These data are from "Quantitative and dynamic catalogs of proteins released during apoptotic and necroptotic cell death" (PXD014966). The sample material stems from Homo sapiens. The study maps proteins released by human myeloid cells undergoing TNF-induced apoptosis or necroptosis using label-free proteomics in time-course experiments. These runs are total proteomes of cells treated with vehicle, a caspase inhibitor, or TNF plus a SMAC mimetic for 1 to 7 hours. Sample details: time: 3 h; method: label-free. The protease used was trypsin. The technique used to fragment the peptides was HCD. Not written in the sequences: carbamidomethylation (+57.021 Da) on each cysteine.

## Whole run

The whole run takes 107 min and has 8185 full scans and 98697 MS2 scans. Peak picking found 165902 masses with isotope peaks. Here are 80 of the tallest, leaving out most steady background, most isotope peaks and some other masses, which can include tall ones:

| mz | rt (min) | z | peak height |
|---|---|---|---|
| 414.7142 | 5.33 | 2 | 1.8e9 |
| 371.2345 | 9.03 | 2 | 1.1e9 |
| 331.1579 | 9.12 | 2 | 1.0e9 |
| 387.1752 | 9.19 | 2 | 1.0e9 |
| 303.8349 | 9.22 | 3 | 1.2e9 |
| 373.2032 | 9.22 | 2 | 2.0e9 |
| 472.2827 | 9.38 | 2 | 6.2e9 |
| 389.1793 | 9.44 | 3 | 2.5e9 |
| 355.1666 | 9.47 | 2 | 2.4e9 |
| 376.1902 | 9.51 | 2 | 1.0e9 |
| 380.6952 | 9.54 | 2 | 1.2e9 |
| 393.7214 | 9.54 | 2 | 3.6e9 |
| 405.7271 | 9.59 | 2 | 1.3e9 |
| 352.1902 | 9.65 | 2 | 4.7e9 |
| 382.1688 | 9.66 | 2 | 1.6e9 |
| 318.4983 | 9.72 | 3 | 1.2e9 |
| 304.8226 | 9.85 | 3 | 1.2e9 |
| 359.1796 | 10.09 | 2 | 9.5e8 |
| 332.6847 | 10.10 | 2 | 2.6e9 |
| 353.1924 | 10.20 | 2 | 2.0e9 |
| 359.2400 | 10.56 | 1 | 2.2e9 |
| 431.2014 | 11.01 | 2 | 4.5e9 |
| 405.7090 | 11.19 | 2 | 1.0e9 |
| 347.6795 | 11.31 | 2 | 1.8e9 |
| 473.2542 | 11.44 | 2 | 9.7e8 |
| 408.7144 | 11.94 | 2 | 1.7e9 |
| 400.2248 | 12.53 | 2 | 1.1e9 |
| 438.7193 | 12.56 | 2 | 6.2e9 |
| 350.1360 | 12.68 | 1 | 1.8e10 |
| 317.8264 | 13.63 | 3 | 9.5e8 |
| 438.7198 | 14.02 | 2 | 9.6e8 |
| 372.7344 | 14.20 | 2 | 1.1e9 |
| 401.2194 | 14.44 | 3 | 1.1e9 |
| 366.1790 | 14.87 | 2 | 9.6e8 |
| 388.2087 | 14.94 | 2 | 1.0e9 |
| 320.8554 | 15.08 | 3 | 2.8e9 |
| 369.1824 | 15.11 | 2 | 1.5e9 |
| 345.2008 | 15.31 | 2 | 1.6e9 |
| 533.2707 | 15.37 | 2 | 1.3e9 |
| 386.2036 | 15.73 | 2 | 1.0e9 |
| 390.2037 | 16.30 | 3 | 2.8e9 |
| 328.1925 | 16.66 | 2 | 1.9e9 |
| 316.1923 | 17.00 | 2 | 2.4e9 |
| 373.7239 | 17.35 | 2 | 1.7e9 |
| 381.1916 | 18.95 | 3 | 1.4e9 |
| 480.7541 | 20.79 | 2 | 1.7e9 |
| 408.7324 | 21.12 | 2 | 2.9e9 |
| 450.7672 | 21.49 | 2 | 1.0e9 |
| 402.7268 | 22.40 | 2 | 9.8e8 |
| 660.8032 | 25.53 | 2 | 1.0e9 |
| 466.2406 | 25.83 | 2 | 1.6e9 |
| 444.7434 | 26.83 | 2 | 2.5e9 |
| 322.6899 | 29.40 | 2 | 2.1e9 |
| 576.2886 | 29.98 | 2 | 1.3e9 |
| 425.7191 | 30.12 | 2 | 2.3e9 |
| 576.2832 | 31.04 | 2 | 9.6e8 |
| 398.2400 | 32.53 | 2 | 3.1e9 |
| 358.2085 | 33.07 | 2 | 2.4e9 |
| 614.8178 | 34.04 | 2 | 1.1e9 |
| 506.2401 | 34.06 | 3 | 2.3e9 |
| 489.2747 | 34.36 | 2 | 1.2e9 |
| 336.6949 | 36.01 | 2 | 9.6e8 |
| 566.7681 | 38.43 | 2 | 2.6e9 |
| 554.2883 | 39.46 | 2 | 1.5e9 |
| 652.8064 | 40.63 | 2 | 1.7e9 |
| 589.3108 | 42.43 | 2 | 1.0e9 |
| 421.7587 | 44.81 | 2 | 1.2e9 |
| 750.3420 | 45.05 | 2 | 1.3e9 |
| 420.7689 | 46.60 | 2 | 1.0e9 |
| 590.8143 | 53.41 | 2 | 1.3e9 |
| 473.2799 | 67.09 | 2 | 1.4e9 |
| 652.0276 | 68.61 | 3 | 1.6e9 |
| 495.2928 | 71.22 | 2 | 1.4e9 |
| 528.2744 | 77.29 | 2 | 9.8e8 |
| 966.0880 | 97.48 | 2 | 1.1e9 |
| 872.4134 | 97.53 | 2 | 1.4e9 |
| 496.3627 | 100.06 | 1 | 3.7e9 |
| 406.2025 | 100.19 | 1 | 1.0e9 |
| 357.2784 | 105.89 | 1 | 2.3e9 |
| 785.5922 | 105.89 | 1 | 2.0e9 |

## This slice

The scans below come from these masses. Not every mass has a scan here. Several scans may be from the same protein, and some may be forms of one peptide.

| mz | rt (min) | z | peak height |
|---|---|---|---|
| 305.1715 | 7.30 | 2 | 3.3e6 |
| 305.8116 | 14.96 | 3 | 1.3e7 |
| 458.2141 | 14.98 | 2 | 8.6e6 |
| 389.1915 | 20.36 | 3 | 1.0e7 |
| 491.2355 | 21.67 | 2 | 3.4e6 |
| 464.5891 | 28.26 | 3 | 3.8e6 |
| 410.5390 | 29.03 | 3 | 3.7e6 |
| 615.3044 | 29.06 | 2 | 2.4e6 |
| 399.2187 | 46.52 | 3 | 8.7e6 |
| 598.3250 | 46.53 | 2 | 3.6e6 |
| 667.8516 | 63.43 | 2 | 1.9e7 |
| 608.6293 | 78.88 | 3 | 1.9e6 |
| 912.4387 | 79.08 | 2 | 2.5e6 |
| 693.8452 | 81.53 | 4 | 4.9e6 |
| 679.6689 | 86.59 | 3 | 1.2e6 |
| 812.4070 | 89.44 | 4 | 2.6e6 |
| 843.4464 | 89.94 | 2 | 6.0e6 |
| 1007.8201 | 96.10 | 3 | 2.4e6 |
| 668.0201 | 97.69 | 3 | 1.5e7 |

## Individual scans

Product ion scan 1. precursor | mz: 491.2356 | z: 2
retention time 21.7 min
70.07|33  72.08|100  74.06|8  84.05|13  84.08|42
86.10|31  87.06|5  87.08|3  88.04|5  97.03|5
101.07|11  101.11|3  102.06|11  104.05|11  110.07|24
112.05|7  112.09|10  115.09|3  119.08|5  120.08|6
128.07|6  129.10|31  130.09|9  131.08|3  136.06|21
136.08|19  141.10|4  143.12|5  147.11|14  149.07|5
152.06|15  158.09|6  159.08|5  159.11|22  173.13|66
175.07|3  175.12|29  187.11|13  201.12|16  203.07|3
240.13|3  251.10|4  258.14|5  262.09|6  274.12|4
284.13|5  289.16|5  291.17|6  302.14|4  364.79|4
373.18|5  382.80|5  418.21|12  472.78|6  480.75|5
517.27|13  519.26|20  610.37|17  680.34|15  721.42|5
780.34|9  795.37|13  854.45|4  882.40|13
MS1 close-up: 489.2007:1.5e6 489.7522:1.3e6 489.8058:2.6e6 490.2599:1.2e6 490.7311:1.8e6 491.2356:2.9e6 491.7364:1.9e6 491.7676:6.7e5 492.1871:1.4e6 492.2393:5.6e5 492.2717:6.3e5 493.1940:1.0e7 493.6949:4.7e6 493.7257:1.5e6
Rank 1: VSDYVQDR
ID confidence: 99%
Runners-up: none found
Protein: tRNA (guanine-N(7)-)-methyltransferase (METTL1, Q9UBP6)
Annotation: 175.12 = y1 | 418.21 = y3 | 517.27 = y4 | 680.34 = y5 | 795.37 = y6 | 882.40 = y7 | 187.11 = b2 | 158.09 = y1-17 | 284.13 = b3-18 | 159.11 = a2 | 72.08 = immonium V | 84.05 = immonium Q-17 | 88.04 = immonium D | 101.07 = immonium Q | 112.09 = immonium R-17 | 136.08 = immonium Y

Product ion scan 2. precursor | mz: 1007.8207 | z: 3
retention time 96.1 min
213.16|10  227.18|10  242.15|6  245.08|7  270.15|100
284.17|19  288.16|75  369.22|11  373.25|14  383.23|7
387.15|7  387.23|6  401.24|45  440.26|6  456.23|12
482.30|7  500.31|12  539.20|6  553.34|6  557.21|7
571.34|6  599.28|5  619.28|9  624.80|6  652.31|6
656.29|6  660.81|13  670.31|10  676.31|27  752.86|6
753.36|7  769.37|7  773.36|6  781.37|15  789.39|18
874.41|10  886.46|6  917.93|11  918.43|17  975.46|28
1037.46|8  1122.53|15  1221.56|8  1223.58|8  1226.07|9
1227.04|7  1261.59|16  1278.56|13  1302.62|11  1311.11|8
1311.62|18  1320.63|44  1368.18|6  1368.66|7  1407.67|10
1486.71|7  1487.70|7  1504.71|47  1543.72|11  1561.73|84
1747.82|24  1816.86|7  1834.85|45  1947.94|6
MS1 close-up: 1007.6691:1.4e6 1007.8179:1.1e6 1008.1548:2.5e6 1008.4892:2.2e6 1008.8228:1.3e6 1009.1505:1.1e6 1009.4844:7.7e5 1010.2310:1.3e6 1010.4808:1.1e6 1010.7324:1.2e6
Rank 1: SSIIVAADESTISWGPSPTFGELGYGDHK
ID confidence: 99%
Runners-up: none found
Protein: Protein RCC2 (RCC2, Q9P258)
Annotation: 284.17 = y2 | 456.23 = y4 | 619.28 = y5 | 676.31 = y6 | 789.39 = y7 | 918.43 = y8 | 975.46 = y9 | 1122.53 = y10 | 1223.58 = y11 | 1320.63 = y12 | 660.81 = y12^2+ | 1407.67 = y13 | 1504.71 = y14 | 752.86 = y14^2+ | 1561.73 = y15 | 781.37 = y15^2+ | 1747.82 = y16 | 874.41 = y16^2+ | 1834.85 = y17 | 917.93 = y17^2+ | 1947.94 = y18 | 1226.07 = y23^2+ | 1261.59 = y24^2+ | 1311.11 = y25^2+ | 288.16 = b3 | 401.24 = b4 | 500.31 = b5 | 571.34 = b6 | 886.46 = b9 | 1302.62 = y12-18 | 652.31 = y12-17^2+ | 1486.71 = y14-18 | 1487.70 = y14-17 | 1543.72 = y15-18 | 1816.86 = y17-18 | 270.15 = b3-18 | 383.23 = b4-18 | 482.30 = b5-18 | 553.34 = b6-18 | 373.25 = a4 | 213.16 = int(IV) | 227.18 = int(II) | 242.15 = int(VAA) | 245.08 = int(DE) | 387.15 = int(AADE) | 753.36 = y14^2+ M+1 | 1311.62 = y25^2+ M+1

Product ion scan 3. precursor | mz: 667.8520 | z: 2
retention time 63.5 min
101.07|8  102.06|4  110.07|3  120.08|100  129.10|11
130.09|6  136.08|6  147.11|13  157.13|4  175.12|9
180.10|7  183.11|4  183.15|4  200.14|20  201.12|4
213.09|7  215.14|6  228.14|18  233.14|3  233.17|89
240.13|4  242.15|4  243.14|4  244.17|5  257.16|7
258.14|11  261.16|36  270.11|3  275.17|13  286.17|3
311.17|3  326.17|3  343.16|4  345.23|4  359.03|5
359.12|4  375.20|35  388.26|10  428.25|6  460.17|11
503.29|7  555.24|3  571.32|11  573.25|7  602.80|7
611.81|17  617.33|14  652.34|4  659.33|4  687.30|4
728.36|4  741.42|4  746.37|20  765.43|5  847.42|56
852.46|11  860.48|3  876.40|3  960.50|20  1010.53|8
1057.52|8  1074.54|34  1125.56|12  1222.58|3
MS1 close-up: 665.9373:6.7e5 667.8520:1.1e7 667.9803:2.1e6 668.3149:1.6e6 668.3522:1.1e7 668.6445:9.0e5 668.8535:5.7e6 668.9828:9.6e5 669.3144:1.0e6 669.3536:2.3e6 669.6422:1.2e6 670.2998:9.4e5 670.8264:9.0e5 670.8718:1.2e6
Rank 1: FLNLTENDIQK
ID confidence: 99%
Runners-up: none found
Protein: Lymphocyte cytosolic protein 2 (LCP2, Q13094)
Annotation: 147.11 = y1 | 275.17 = y2 | 388.26 = y3 | 503.29 = y4 | 617.33 = y5 | 746.37 = y6 | 847.42 = y7 | 960.50 = y8 | 1074.54 = y9 | 261.16 = b2 | 375.20 = b3 | 129.10 = y1-18 | 130.09 = y1-17 | 257.16 = y2-18 | 258.14 = y2-17 | 728.36 = y6-18 | 1057.52 = y9-17 | 571.32 = b5-18 | 233.17 = a2 | 200.14 = int(LN-28) | 215.14 = int(LT) | 228.14 = int(LN) | 242.15 = int(IQ) | 343.16 = int(NDI) | 359.12 = int(END) | 460.17 = int(TEND) | 101.07 = immonium Q | 102.06 = immonium E | 120.08 = immonium F

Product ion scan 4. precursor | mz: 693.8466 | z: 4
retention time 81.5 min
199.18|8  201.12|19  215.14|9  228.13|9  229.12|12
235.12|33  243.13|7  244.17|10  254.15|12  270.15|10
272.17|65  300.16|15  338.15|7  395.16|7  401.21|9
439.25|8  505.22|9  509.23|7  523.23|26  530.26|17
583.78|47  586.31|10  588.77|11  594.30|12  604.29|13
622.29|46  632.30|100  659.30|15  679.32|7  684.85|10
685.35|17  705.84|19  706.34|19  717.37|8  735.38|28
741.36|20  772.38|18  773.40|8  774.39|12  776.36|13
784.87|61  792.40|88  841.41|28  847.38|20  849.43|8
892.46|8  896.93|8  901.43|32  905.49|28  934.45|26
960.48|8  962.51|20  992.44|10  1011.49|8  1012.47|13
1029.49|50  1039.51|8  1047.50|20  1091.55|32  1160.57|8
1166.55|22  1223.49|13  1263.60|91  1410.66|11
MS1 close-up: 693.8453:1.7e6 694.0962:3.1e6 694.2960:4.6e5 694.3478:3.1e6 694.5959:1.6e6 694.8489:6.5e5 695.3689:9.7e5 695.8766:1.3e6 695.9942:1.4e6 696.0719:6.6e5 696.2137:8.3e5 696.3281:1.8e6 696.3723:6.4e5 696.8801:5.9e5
Rank 1: EAHGQVLGLGELSAFPHQELEEEPR
ID confidence: 99%
Runners-up: none found
Protein: Ras-related protein Rab-44 (RAB44, Q7Z6P3)
Annotation: 272.17 = y2 | 401.21 = y3 | 530.26 = y4 | 659.30 = y5 | 772.38 = y6 | 901.43 = y7 | 1029.49 = y8 | 1166.55 = y9 | 583.78 = y9^2+ | 1263.60 = y10 | 632.30 = y10^2+ | 1410.66 = y11 | 705.84 = y11^2+ | 741.36 = y12^2+ | 784.87 = y13^2+ | 841.41 = y14^2+ | 934.45 = y16^2+ | 338.15 = b3 | 395.16 = b4 | 523.23 = b5 | 622.29 = b6 | 735.38 = b7 | 792.40 = b8 | 905.49 = b9 | 962.51 = b10 | 1091.55 = b11 | 1012.47 = y8-17 | 776.36 = y13-17^2+ | 896.93 = y15-18^2+ | 505.22 = b5-18 | 717.37 = b7-18 | 774.39 = b8-18 | 594.30 = a6 | 201.12 = int(LS) | 215.14 = int(EL-28) | 228.13 = int(QV) | 235.12 = int(PH) | 243.13 = int(EL) | 300.16 = int(LGE) | 706.34 = y11^2+ M+1

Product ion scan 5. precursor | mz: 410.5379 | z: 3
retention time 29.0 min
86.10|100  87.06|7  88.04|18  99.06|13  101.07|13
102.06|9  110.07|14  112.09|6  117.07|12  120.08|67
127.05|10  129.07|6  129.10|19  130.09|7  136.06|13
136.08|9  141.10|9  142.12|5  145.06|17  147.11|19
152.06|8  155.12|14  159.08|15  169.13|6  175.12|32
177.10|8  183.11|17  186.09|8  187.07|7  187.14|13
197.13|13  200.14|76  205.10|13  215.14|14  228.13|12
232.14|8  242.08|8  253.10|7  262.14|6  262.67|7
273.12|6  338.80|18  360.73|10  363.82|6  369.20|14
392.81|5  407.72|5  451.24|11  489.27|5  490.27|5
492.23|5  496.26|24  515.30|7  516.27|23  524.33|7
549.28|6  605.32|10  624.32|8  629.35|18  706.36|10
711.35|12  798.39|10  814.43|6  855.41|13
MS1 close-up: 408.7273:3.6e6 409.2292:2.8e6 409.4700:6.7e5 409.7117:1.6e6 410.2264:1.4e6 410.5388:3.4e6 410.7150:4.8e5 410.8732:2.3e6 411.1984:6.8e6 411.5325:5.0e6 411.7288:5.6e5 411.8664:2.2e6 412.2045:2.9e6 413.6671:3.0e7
Rank 1: NIFGSSQSPHR
ID confidence: 99%
Runners-up: none found
Protein: Ras-related protein Rab-44 (RAB44, Q7Z6P3)
Annotation: 175.12 = y1 | 496.26 = y4 | 624.32 = y5 | 711.35 = y6 | 798.39 = y7 | 855.41 = y8 | 228.13 = b2 | 549.28 = y10-18^2+ | 87.06 = a1 | 200.14 = a2 | 177.10 = int(FG-28) | 205.10 = int(FG) | 86.10 = immonium L/I | 101.07 = immonium Q | 110.07 = immonium H | 112.09 = immonium R-17 | 120.08 = immonium F
Probable second peptide in the scan: GSDASGQLFHGR (3+, m/z 411.20): 145.06 = b2 | 232.14 = y2 | 369.20 = y3 | 516.27 = y4 | 629.35 = y5 | 814.43 = y7

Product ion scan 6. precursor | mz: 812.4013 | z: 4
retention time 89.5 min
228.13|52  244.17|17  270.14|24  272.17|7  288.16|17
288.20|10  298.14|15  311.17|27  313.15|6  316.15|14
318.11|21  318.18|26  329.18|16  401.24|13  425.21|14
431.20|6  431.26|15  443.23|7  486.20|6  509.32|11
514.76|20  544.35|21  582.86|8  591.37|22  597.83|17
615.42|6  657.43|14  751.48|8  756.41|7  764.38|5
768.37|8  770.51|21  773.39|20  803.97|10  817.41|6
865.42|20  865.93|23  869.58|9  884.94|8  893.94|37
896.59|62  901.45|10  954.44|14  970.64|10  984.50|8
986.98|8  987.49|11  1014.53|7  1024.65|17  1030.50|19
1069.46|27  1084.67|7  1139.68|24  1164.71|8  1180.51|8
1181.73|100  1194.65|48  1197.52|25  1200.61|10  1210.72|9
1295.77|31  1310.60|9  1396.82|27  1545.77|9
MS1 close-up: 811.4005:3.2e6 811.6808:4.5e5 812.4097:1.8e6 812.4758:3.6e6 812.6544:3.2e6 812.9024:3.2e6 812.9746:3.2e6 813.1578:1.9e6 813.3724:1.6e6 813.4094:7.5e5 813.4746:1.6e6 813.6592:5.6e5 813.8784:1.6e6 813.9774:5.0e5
Against scan 2, this peptide measures about 225.14 Da heavier. Shared peaks include scan 2's b3 and b4. Moved by the same mass: that scan's y2 to 509.32 (y4 here), y6 to 901.45 (y8 here), y7 to 1014.53 (y9 here), y9 to 1200.61 (y11 here), y12 to 1545.77 (y14 here).
Rank 1: SSIIVAADESTISWGPSPTFGELGYGDHKPK
ID confidence: 90%
Runners-up: none found
Protein: Protein RCC2 (RCC2, Q9P258)
Annotation: 244.17 = y2 | 509.32 = y4 | 901.45 = y8 | 1014.53 = y9 | 1200.61 = y11 | 1545.77 = y14 | 773.39 = y14^2+ | 865.42 = y16^2+ | 893.94 = y17^2+ | 986.98 = y18^2+ | 1030.50 = y19^2+ | 288.16 = b3 | 401.24 = b4 | 764.38 = y14-18^2+ | 884.94 = y17-18^2+ | 270.14 = b3-18 | 987.49 = y18^2+ M+1
Probable second peptide in the scan: NLTNPNTVIILIGNK (2+, m/z 812.48): 228.13 = b2 | 318.18 = y3 | 329.18 = b3 | 431.26 = y4 | 443.23 = b4 | 544.35 = y5 | 657.43 = y6 | 770.51 = y7 | 869.58 = y8 | 1181.73 = y11 | 1295.77 = y12 | 1396.82 = y13

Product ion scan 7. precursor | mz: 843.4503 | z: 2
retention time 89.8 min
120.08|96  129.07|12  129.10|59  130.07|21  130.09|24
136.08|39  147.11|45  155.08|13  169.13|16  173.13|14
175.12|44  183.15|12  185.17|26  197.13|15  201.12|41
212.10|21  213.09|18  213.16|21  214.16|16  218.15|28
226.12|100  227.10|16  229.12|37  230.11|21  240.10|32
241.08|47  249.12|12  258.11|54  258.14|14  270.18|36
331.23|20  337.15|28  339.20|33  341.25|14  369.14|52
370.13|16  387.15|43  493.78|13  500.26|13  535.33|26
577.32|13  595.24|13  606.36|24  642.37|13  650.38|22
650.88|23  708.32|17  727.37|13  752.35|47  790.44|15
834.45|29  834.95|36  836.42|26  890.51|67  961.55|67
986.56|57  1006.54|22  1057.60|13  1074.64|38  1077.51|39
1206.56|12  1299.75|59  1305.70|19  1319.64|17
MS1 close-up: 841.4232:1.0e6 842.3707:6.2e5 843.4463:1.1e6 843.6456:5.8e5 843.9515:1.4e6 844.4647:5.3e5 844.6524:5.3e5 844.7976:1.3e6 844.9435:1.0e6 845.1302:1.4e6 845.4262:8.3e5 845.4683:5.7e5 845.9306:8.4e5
Rank 1: QEEPQLAGNLAGFLAK
ID confidence: 99%
Runners-up: none found
Protein: Ras-related protein Rab-44 (RAB44, Q7Z6P3)
Annotation: 147.11 = y1 | 218.15 = y2 | 331.23 = y3 | 535.33 = y5 | 606.36 = y6 | 890.51 = y9 | 961.55 = y10 | 1074.64 = y11 | 1299.75 = y13 | 258.11 = b2 | 387.15 = b3 | 129.10 = y1-18 | 130.09 = y1-17 | 201.12 = y2-17 | 1057.60 = y11-17 | 240.10 = b2-18 | 241.08 = b2-17 | 369.14 = b3-18 | 370.13 = b3-17 | 595.24 = b5-17 | 708.32 = b6-17 | 230.11 = a2 | 834.45 = parent-18^2+ | 129.07 = int(AG) | 226.12 = int(PQ) | 227.10 = int(EP) | 339.20 = int(PQL) | 120.08 = immonium F | 834.95 = parent-18^2+ M+1
Probable second peptide in the scan: VIGVLEPLDPEDYTK (2+, m/z 844.44): 213.16 = b2 | 270.18 = b3 | 752.35 = y6 | 1077.51 = y9 | 1206.56 = y10 | 1319.64 = y11

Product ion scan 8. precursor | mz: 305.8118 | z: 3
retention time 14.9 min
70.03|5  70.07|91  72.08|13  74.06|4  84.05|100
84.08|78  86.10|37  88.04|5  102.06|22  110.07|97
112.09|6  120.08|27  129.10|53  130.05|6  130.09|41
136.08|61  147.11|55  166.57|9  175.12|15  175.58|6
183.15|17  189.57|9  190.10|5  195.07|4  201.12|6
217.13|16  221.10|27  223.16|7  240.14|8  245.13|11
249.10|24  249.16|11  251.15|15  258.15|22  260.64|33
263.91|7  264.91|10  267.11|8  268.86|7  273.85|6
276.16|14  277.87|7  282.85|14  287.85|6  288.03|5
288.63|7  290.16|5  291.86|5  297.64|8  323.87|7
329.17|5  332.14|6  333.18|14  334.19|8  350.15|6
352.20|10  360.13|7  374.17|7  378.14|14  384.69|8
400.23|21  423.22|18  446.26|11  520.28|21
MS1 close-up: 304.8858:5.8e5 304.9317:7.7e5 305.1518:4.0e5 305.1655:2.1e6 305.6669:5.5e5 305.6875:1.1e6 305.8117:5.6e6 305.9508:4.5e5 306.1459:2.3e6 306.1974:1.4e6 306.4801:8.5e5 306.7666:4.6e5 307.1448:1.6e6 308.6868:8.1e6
Rank 1: EEHPFEK
ID confidence: 99%
Runners-up: none found
Protein: Gamma-aminobutyric acid receptor-associated protein (GABARAP, O95166)
Annotation: 147.11 = y1 | 74.06 = y1^2+ | 276.16 = y2 | 423.22 = y3 | 520.28 = y4 | 260.64 = y4^2+ | 329.17 = y5^2+ | 129.10 = y1-18 | 130.09 = y1-17 | 258.15 = y2-18 | 384.69 = y6-18^2+ | 378.14 = b3-18 | 189.57 = b3-18^2+ | 102.06 = a1 | 374.17 = int(PFE) | 70.07 = immonium P | 84.05 = immonium E-18 | 84.08 = immonium K-17 | 110.07 = immonium H | 120.08 = immonium F

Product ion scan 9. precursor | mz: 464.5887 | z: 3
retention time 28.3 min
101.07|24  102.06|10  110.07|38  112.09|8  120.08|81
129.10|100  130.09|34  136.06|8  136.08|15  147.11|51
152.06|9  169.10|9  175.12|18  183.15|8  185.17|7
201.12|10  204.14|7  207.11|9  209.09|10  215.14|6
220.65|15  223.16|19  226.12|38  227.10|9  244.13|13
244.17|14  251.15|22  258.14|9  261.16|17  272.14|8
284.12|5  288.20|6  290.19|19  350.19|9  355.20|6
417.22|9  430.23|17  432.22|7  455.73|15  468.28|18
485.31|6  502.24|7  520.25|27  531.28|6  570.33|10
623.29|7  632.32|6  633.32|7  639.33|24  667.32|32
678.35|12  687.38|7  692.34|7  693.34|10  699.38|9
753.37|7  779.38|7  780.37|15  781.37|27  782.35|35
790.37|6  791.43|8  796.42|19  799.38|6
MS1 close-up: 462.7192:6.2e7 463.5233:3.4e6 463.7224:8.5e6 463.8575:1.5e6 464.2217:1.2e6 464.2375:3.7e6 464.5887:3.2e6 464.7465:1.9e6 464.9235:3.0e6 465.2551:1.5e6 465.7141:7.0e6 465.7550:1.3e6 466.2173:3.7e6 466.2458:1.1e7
Rank 1: KEPIQPETPQPK
ID confidence: 99%
Runners-up: none found
Protein: DNA primase large subunit (PRIM2, P49643)
Annotation: 147.11 = y1 | 244.17 = y2 | 570.33 = y5 | 699.38 = y6 | 350.19 = y6^2+ | 796.42 = y7 | 632.32 = y11^2+ | 258.14 = b2 | 355.20 = b3 | 468.28 = b4 | 129.10 = y1-18 | 130.09 = y1-17 | 169.10 = b3-18^2+ | 101.07 = immonium Q | 102.06 = immonium E

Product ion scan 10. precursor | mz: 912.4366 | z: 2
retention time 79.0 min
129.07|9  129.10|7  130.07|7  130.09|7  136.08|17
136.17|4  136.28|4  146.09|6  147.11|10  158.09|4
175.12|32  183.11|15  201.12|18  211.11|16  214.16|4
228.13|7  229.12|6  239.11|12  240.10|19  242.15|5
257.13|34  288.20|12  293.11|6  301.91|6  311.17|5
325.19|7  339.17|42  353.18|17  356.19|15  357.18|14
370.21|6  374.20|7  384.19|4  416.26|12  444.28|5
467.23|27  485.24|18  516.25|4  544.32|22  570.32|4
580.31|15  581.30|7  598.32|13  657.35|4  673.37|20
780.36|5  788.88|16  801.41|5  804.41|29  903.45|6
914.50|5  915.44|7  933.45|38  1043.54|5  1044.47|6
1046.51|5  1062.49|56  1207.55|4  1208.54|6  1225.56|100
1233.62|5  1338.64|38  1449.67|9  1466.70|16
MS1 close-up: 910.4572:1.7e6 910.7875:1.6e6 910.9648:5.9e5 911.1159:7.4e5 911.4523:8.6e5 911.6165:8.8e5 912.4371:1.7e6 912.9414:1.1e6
Rank 1: EVQQLYEEMEQQIR via the M+1 peak
ID confidence: 99%
Runners-up: none found
Protein: Ras-related protein Rab-44 (RAB44, Q7Z6P3)
Annotation: 175.12 = y1 | 288.20 = y2 | 416.26 = y3 | 544.32 = y4 | 673.37 = y5 | 804.41 = y6 | 933.45 = y7 | 467.23 = y7^2+ | 1062.49 = y8 | 1225.56 = y9 | 1338.64 = y10 | 1466.70 = y11 | 229.12 = b2 | 357.18 = b3 | 485.24 = b4 | 598.32 = b5 | 158.09 = y1-17 | 915.44 = y7-18 | 1207.55 = y9-18 | 1449.67 = y11-17 | 788.88 = y12-18^2+ | 211.11 = b2-18 | 339.17 = b3-18 | 580.31 = b5-18 | 201.12 = a2 | 570.32 = a5 | 214.16 = int(QL-28) | 228.13 = int(VQ) | 242.15 = int(QL) | 257.13 = int(QQ) | 293.11 = int(YE) | 356.19 = int(VQQ) | 370.21 = int(QQL) | 136.08 = immonium Y | 1208.54 = y9-18 M+1

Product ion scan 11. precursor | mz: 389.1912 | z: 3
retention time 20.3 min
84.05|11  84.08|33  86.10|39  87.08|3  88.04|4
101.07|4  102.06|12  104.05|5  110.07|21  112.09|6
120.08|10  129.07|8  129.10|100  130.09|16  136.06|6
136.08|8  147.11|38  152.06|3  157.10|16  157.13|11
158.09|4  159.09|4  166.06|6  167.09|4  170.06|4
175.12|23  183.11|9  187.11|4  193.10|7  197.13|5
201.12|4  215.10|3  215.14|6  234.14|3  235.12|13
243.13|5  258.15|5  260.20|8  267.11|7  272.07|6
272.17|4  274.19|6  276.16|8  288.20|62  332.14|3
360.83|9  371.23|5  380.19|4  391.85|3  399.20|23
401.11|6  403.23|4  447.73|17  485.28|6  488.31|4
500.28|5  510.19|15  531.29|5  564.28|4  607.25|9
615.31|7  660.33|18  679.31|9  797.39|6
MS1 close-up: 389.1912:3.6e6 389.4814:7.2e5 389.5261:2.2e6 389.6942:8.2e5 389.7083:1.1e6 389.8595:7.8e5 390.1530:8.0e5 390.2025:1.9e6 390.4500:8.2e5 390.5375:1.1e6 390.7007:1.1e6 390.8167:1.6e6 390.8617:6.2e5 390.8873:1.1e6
Rank 1: GVDPHEQDIR
ID confidence: 99%
Runners-up: none found
Protein: Ras-related protein Rab-44 (RAB44, Q7Z6P3)
Annotation: 175.12 = y1 | 288.20 = y2 | 403.23 = y3 | 531.29 = y4 | 660.33 = y5 | 797.39 = y6 | 399.20 = y6^2+ | 447.73 = y7^2+ | 157.10 = b2 | 158.09 = y1-17 | 129.10 = a2 | 187.11 = int(VD-28) | 215.10 = int(VD) | 235.12 = int(PH) | 267.11 = int(HE) | 510.19 = int(HEQD) | 607.25 = int(PHEQD) | 84.05 = immonium E-18 | 86.10 = immonium L/I | 88.04 = immonium D | 101.07 = immonium Q | 102.06 = immonium E | 110.07 = immonium H | 112.09 = immonium R-17

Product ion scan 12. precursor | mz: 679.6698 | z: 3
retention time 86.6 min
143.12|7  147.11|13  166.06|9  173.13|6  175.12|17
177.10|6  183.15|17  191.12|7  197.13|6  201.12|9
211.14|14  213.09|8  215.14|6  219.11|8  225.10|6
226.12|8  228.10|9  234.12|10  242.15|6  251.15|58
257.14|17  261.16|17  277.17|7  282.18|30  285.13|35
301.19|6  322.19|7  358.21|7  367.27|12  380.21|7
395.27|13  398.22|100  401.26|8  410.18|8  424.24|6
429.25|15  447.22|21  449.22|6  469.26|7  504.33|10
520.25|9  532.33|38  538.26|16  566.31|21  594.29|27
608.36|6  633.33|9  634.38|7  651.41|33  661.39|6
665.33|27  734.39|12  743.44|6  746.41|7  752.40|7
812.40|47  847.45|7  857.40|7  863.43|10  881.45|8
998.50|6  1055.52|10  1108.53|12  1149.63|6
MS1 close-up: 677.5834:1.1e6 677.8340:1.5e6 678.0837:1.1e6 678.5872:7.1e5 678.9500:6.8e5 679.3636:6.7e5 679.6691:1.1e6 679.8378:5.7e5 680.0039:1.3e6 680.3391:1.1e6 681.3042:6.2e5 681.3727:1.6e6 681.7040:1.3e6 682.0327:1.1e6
Rank 1: N[Deamidated]HTLALTETGSVFAFGENK
ID confidence: 98%
Runners-up: none found
Protein: Protein RCC2 (RCC2, Q9P258)
Annotation: 147.11 = y1 | 261.16 = y2 | 447.22 = y4 | 594.29 = y5 | 665.33 = y6 | 812.40 = y7 | 998.50 = y9 | 1055.52 = y10 | 538.26 = b5 | 752.40 = b7 | 881.45 = b8 | 520.25 = b10^2+ | 449.22 = b4-18 | 633.33 = b6-18 | 734.39 = b7-18 | 863.43 = b8-18 | 1108.53 = b11-18 | 225.10 = a2

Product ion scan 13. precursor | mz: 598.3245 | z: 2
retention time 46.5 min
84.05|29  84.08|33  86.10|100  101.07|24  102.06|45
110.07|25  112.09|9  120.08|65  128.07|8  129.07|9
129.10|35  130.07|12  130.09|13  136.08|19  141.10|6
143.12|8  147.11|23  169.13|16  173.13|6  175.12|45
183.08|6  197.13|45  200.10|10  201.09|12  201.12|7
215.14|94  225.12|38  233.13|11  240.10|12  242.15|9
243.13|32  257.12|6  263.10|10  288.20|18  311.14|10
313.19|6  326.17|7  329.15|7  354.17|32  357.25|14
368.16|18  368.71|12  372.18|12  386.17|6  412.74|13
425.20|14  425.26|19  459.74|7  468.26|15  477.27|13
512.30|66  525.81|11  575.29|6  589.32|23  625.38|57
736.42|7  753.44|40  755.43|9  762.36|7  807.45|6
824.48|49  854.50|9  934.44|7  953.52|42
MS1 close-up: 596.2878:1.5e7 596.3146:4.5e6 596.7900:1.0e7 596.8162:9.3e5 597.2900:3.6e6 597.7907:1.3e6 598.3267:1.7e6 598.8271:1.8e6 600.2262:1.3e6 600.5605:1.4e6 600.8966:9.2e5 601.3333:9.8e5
Rank 1: ELEAQLSHLR
ID confidence: 99%
Runners-up: none found
Protein: Ras-related protein Rab-44 (RAB44, Q7Z6P3)
Annotation: 175.12 = y1 | 288.20 = y2 | 425.26 = y3 | 512.30 = y4 | 625.38 = y5 | 753.44 = y6 | 824.48 = y7 | 412.74 = y7^2+ | 953.52 = y8 | 477.27 = y8^2+ | 243.13 = b2 | 372.18 = b3 | 736.42 = y6-17 | 368.71 = y6-17^2+ | 807.45 = y7-17 | 468.26 = y8-18^2+ | 225.12 = b2-18 | 354.17 = b3-18 | 425.20 = b4-18 | 102.06 = a1 | 215.14 = a2 | 589.32 = parent-18^2+ | 173.13 = int(LS-28) | 183.08 = int(EA-18) | 200.10 = int(AQ) | 201.09 = int(EA) | 201.12 = int(LS) | 242.15 = int(QL) | 311.14 = int(EAQ-18) | 313.19 = int(AQL) | 329.15 = int(EAQ) | 84.05 = immonium E-18 | 86.10 = immonium L/I | 101.07 = immonium Q | 110.07 = immonium H | 112.09 = immonium R-17

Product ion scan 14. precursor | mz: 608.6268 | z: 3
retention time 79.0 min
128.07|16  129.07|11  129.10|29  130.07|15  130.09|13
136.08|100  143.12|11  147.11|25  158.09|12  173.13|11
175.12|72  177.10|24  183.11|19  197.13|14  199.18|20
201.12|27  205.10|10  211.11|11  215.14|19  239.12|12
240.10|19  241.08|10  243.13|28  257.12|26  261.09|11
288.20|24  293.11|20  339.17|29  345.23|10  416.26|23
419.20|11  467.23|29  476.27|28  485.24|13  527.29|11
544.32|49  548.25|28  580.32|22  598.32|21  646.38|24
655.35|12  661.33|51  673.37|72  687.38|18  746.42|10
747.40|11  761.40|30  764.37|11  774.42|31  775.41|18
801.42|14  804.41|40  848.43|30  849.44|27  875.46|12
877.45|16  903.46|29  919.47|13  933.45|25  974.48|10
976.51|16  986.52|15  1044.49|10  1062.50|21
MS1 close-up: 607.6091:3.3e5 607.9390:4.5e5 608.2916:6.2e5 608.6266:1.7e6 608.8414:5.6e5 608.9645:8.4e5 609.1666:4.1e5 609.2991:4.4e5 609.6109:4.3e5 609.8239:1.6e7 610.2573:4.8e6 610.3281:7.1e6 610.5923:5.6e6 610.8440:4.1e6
Rank 1: EVQQLYEEMEQQIR via the M+1 peak
ID confidence: 99%
Runners-up: none found
Protein: Ras-related protein Rab-44 (RAB44, Q7Z6P3)
Annotation: 175.12 = y1 | 288.20 = y2 | 416.26 = y3 | 544.32 = y4 | 673.37 = y5 | 804.41 = y6 | 933.45 = y7 | 467.23 = y7^2+ | 1062.50 = y8 | 485.24 = b4 | 598.32 = b5 | 158.09 = y1-17 | 527.29 = y4-17 | 655.35 = y5-18 | 211.11 = b2-18 | 339.17 = b3-18 | 580.32 = b5-18 | 201.12 = a2 | 257.12 = int(QQ) | 261.09 = int(EM) | 293.11 = int(YE) | 136.08 = immonium Y

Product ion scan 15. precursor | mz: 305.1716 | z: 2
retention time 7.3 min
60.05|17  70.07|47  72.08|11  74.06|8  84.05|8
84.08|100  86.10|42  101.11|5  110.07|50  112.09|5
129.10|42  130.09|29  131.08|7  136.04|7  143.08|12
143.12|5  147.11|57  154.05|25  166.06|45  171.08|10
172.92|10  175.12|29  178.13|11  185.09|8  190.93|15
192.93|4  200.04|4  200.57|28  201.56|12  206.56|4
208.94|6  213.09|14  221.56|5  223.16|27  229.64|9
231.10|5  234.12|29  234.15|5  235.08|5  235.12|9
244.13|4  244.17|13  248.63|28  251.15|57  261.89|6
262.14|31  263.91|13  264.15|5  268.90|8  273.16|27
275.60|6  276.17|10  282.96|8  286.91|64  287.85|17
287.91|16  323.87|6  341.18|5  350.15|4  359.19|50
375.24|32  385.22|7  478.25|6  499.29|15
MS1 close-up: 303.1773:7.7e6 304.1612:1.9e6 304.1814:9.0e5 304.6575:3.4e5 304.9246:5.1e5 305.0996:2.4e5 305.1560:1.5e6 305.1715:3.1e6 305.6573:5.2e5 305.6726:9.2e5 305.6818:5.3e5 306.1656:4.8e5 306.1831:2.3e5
Rank 1: no reliable match

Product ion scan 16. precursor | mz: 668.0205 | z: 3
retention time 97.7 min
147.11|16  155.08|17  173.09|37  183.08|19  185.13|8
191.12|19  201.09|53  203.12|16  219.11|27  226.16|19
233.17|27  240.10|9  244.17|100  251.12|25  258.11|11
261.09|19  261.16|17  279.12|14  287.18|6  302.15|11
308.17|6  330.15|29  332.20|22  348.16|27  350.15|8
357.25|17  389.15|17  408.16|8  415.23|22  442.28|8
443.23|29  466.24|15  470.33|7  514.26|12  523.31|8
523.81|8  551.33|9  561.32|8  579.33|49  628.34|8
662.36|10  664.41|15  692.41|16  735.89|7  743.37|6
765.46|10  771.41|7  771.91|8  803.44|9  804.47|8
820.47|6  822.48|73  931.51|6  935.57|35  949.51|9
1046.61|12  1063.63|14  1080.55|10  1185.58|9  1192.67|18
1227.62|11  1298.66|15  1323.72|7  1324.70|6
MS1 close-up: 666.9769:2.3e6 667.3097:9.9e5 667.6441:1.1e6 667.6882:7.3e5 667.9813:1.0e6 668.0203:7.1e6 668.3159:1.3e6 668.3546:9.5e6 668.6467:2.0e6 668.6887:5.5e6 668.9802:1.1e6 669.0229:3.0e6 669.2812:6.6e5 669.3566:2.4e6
Rank 1: EAFLAFMEQLGTGHLLPK
ID confidence: 99%
Runners-up: none found
Protein: Ras-related protein Rab-44 (RAB44, Q7Z6P3)
Annotation: 147.11 = y1 | 244.17 = y2 | 357.25 = y3 | 470.33 = y4 | 664.41 = y6 | 765.46 = y7 | 822.48 = y8 | 935.57 = y9 | 1063.63 = y10 | 1192.67 = y11 | 1323.72 = y12 | 662.36 = y12^2+ | 735.89 = y13^2+ | 771.41 = y14^2+ | 201.09 = b2 | 348.16 = b3 | 226.16 = y2-18 | 804.47 = y8-18 | 1046.61 = y10-17 | 523.31 = y10-18^2+ | 523.81 = y10-17^2+ | 183.08 = b2-18 | 330.15 = b3-18 | 443.23 = b4-18 | 514.26 = b5-18 | 173.09 = a2 | 185.13 = int(LA) | 191.12 = int(AF-28) | 219.11 = int(AF) | 233.17 = int(FL-28) | 240.10 = int(EQ-18) | 251.12 = int(FM-28) | 258.11 = int(EQ) | 261.09 = int(ME) | 261.16 = int(FL) | 279.12 = int(FM) | 308.17 = int(GHL) | 332.20 = int(AFL) | 350.15 = int(AFM) | 389.15 = int(MEQ) | 408.16 = int(FME) | 771.91 = y14^2+ M+1

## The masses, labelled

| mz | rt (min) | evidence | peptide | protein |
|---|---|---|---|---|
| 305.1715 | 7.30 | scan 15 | unknown | - |
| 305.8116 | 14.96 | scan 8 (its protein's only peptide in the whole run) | EEHPFEK | GABARAP (rests on one peptide) |
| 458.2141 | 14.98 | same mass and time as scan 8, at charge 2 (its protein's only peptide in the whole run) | EEHPFEK | GABARAP (rests on one peptide) |
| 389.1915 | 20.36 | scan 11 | GVDPHEQDIR | RAB44 |
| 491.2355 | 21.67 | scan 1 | VSDYVQDR | METTL1 |
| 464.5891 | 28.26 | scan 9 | KEPIQPETPQPK | PRIM2 |
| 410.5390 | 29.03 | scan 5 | NIFGSSQSPHR | RAB44 |
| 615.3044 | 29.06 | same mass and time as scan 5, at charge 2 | NIFGSSQSPHR | RAB44 |
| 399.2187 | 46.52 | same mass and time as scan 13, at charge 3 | ELEAQLSHLR | RAB44 |
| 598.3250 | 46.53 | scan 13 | ELEAQLSHLR | RAB44 |
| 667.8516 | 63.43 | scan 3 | FLNLTENDIQK | LCP2 |
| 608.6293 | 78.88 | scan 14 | EVQQLYEEMEQQIR via the M+1 peak | RAB44 |
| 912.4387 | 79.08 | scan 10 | EVQQLYEEMEQQIR via the M+1 peak | RAB44 |
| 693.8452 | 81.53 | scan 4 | EAHGQVLGLGELSAFPHQELEEEPR | RAB44 |
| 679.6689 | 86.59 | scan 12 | N[Deamidated]HTLALTETGSVFAFGENK | RCC2 |
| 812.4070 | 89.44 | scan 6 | SSIIVAADESTISWGPSPTFGELGYGDHKPK | RCC2 |
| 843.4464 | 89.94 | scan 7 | QEEPQLAGNLAGFLAK | RAB44 |
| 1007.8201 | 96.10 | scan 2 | SSIIVAADESTISWGPSPTFGELGYGDHK | RCC2 |
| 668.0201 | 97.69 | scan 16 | EAFLAFMEQLGTGHLLPK | RAB44 |

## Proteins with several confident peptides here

- Scans 2, 6 and 12: 3 peptides of Protein RCC2 (RCC2, Q9P258). These scans cover residues 212-230 and 440-470 of its 522 residues.
- Scans 4, 5, 7, 10, 11, 13, 14 and 16: 7 peptides of Ras-related protein Rab-44 (RAB44, Q7Z6P3). These scans cover residues 108-118, 148-165, 178-193, 222-235, 276-285, 447-456 and 651-675 of its 1021 residues.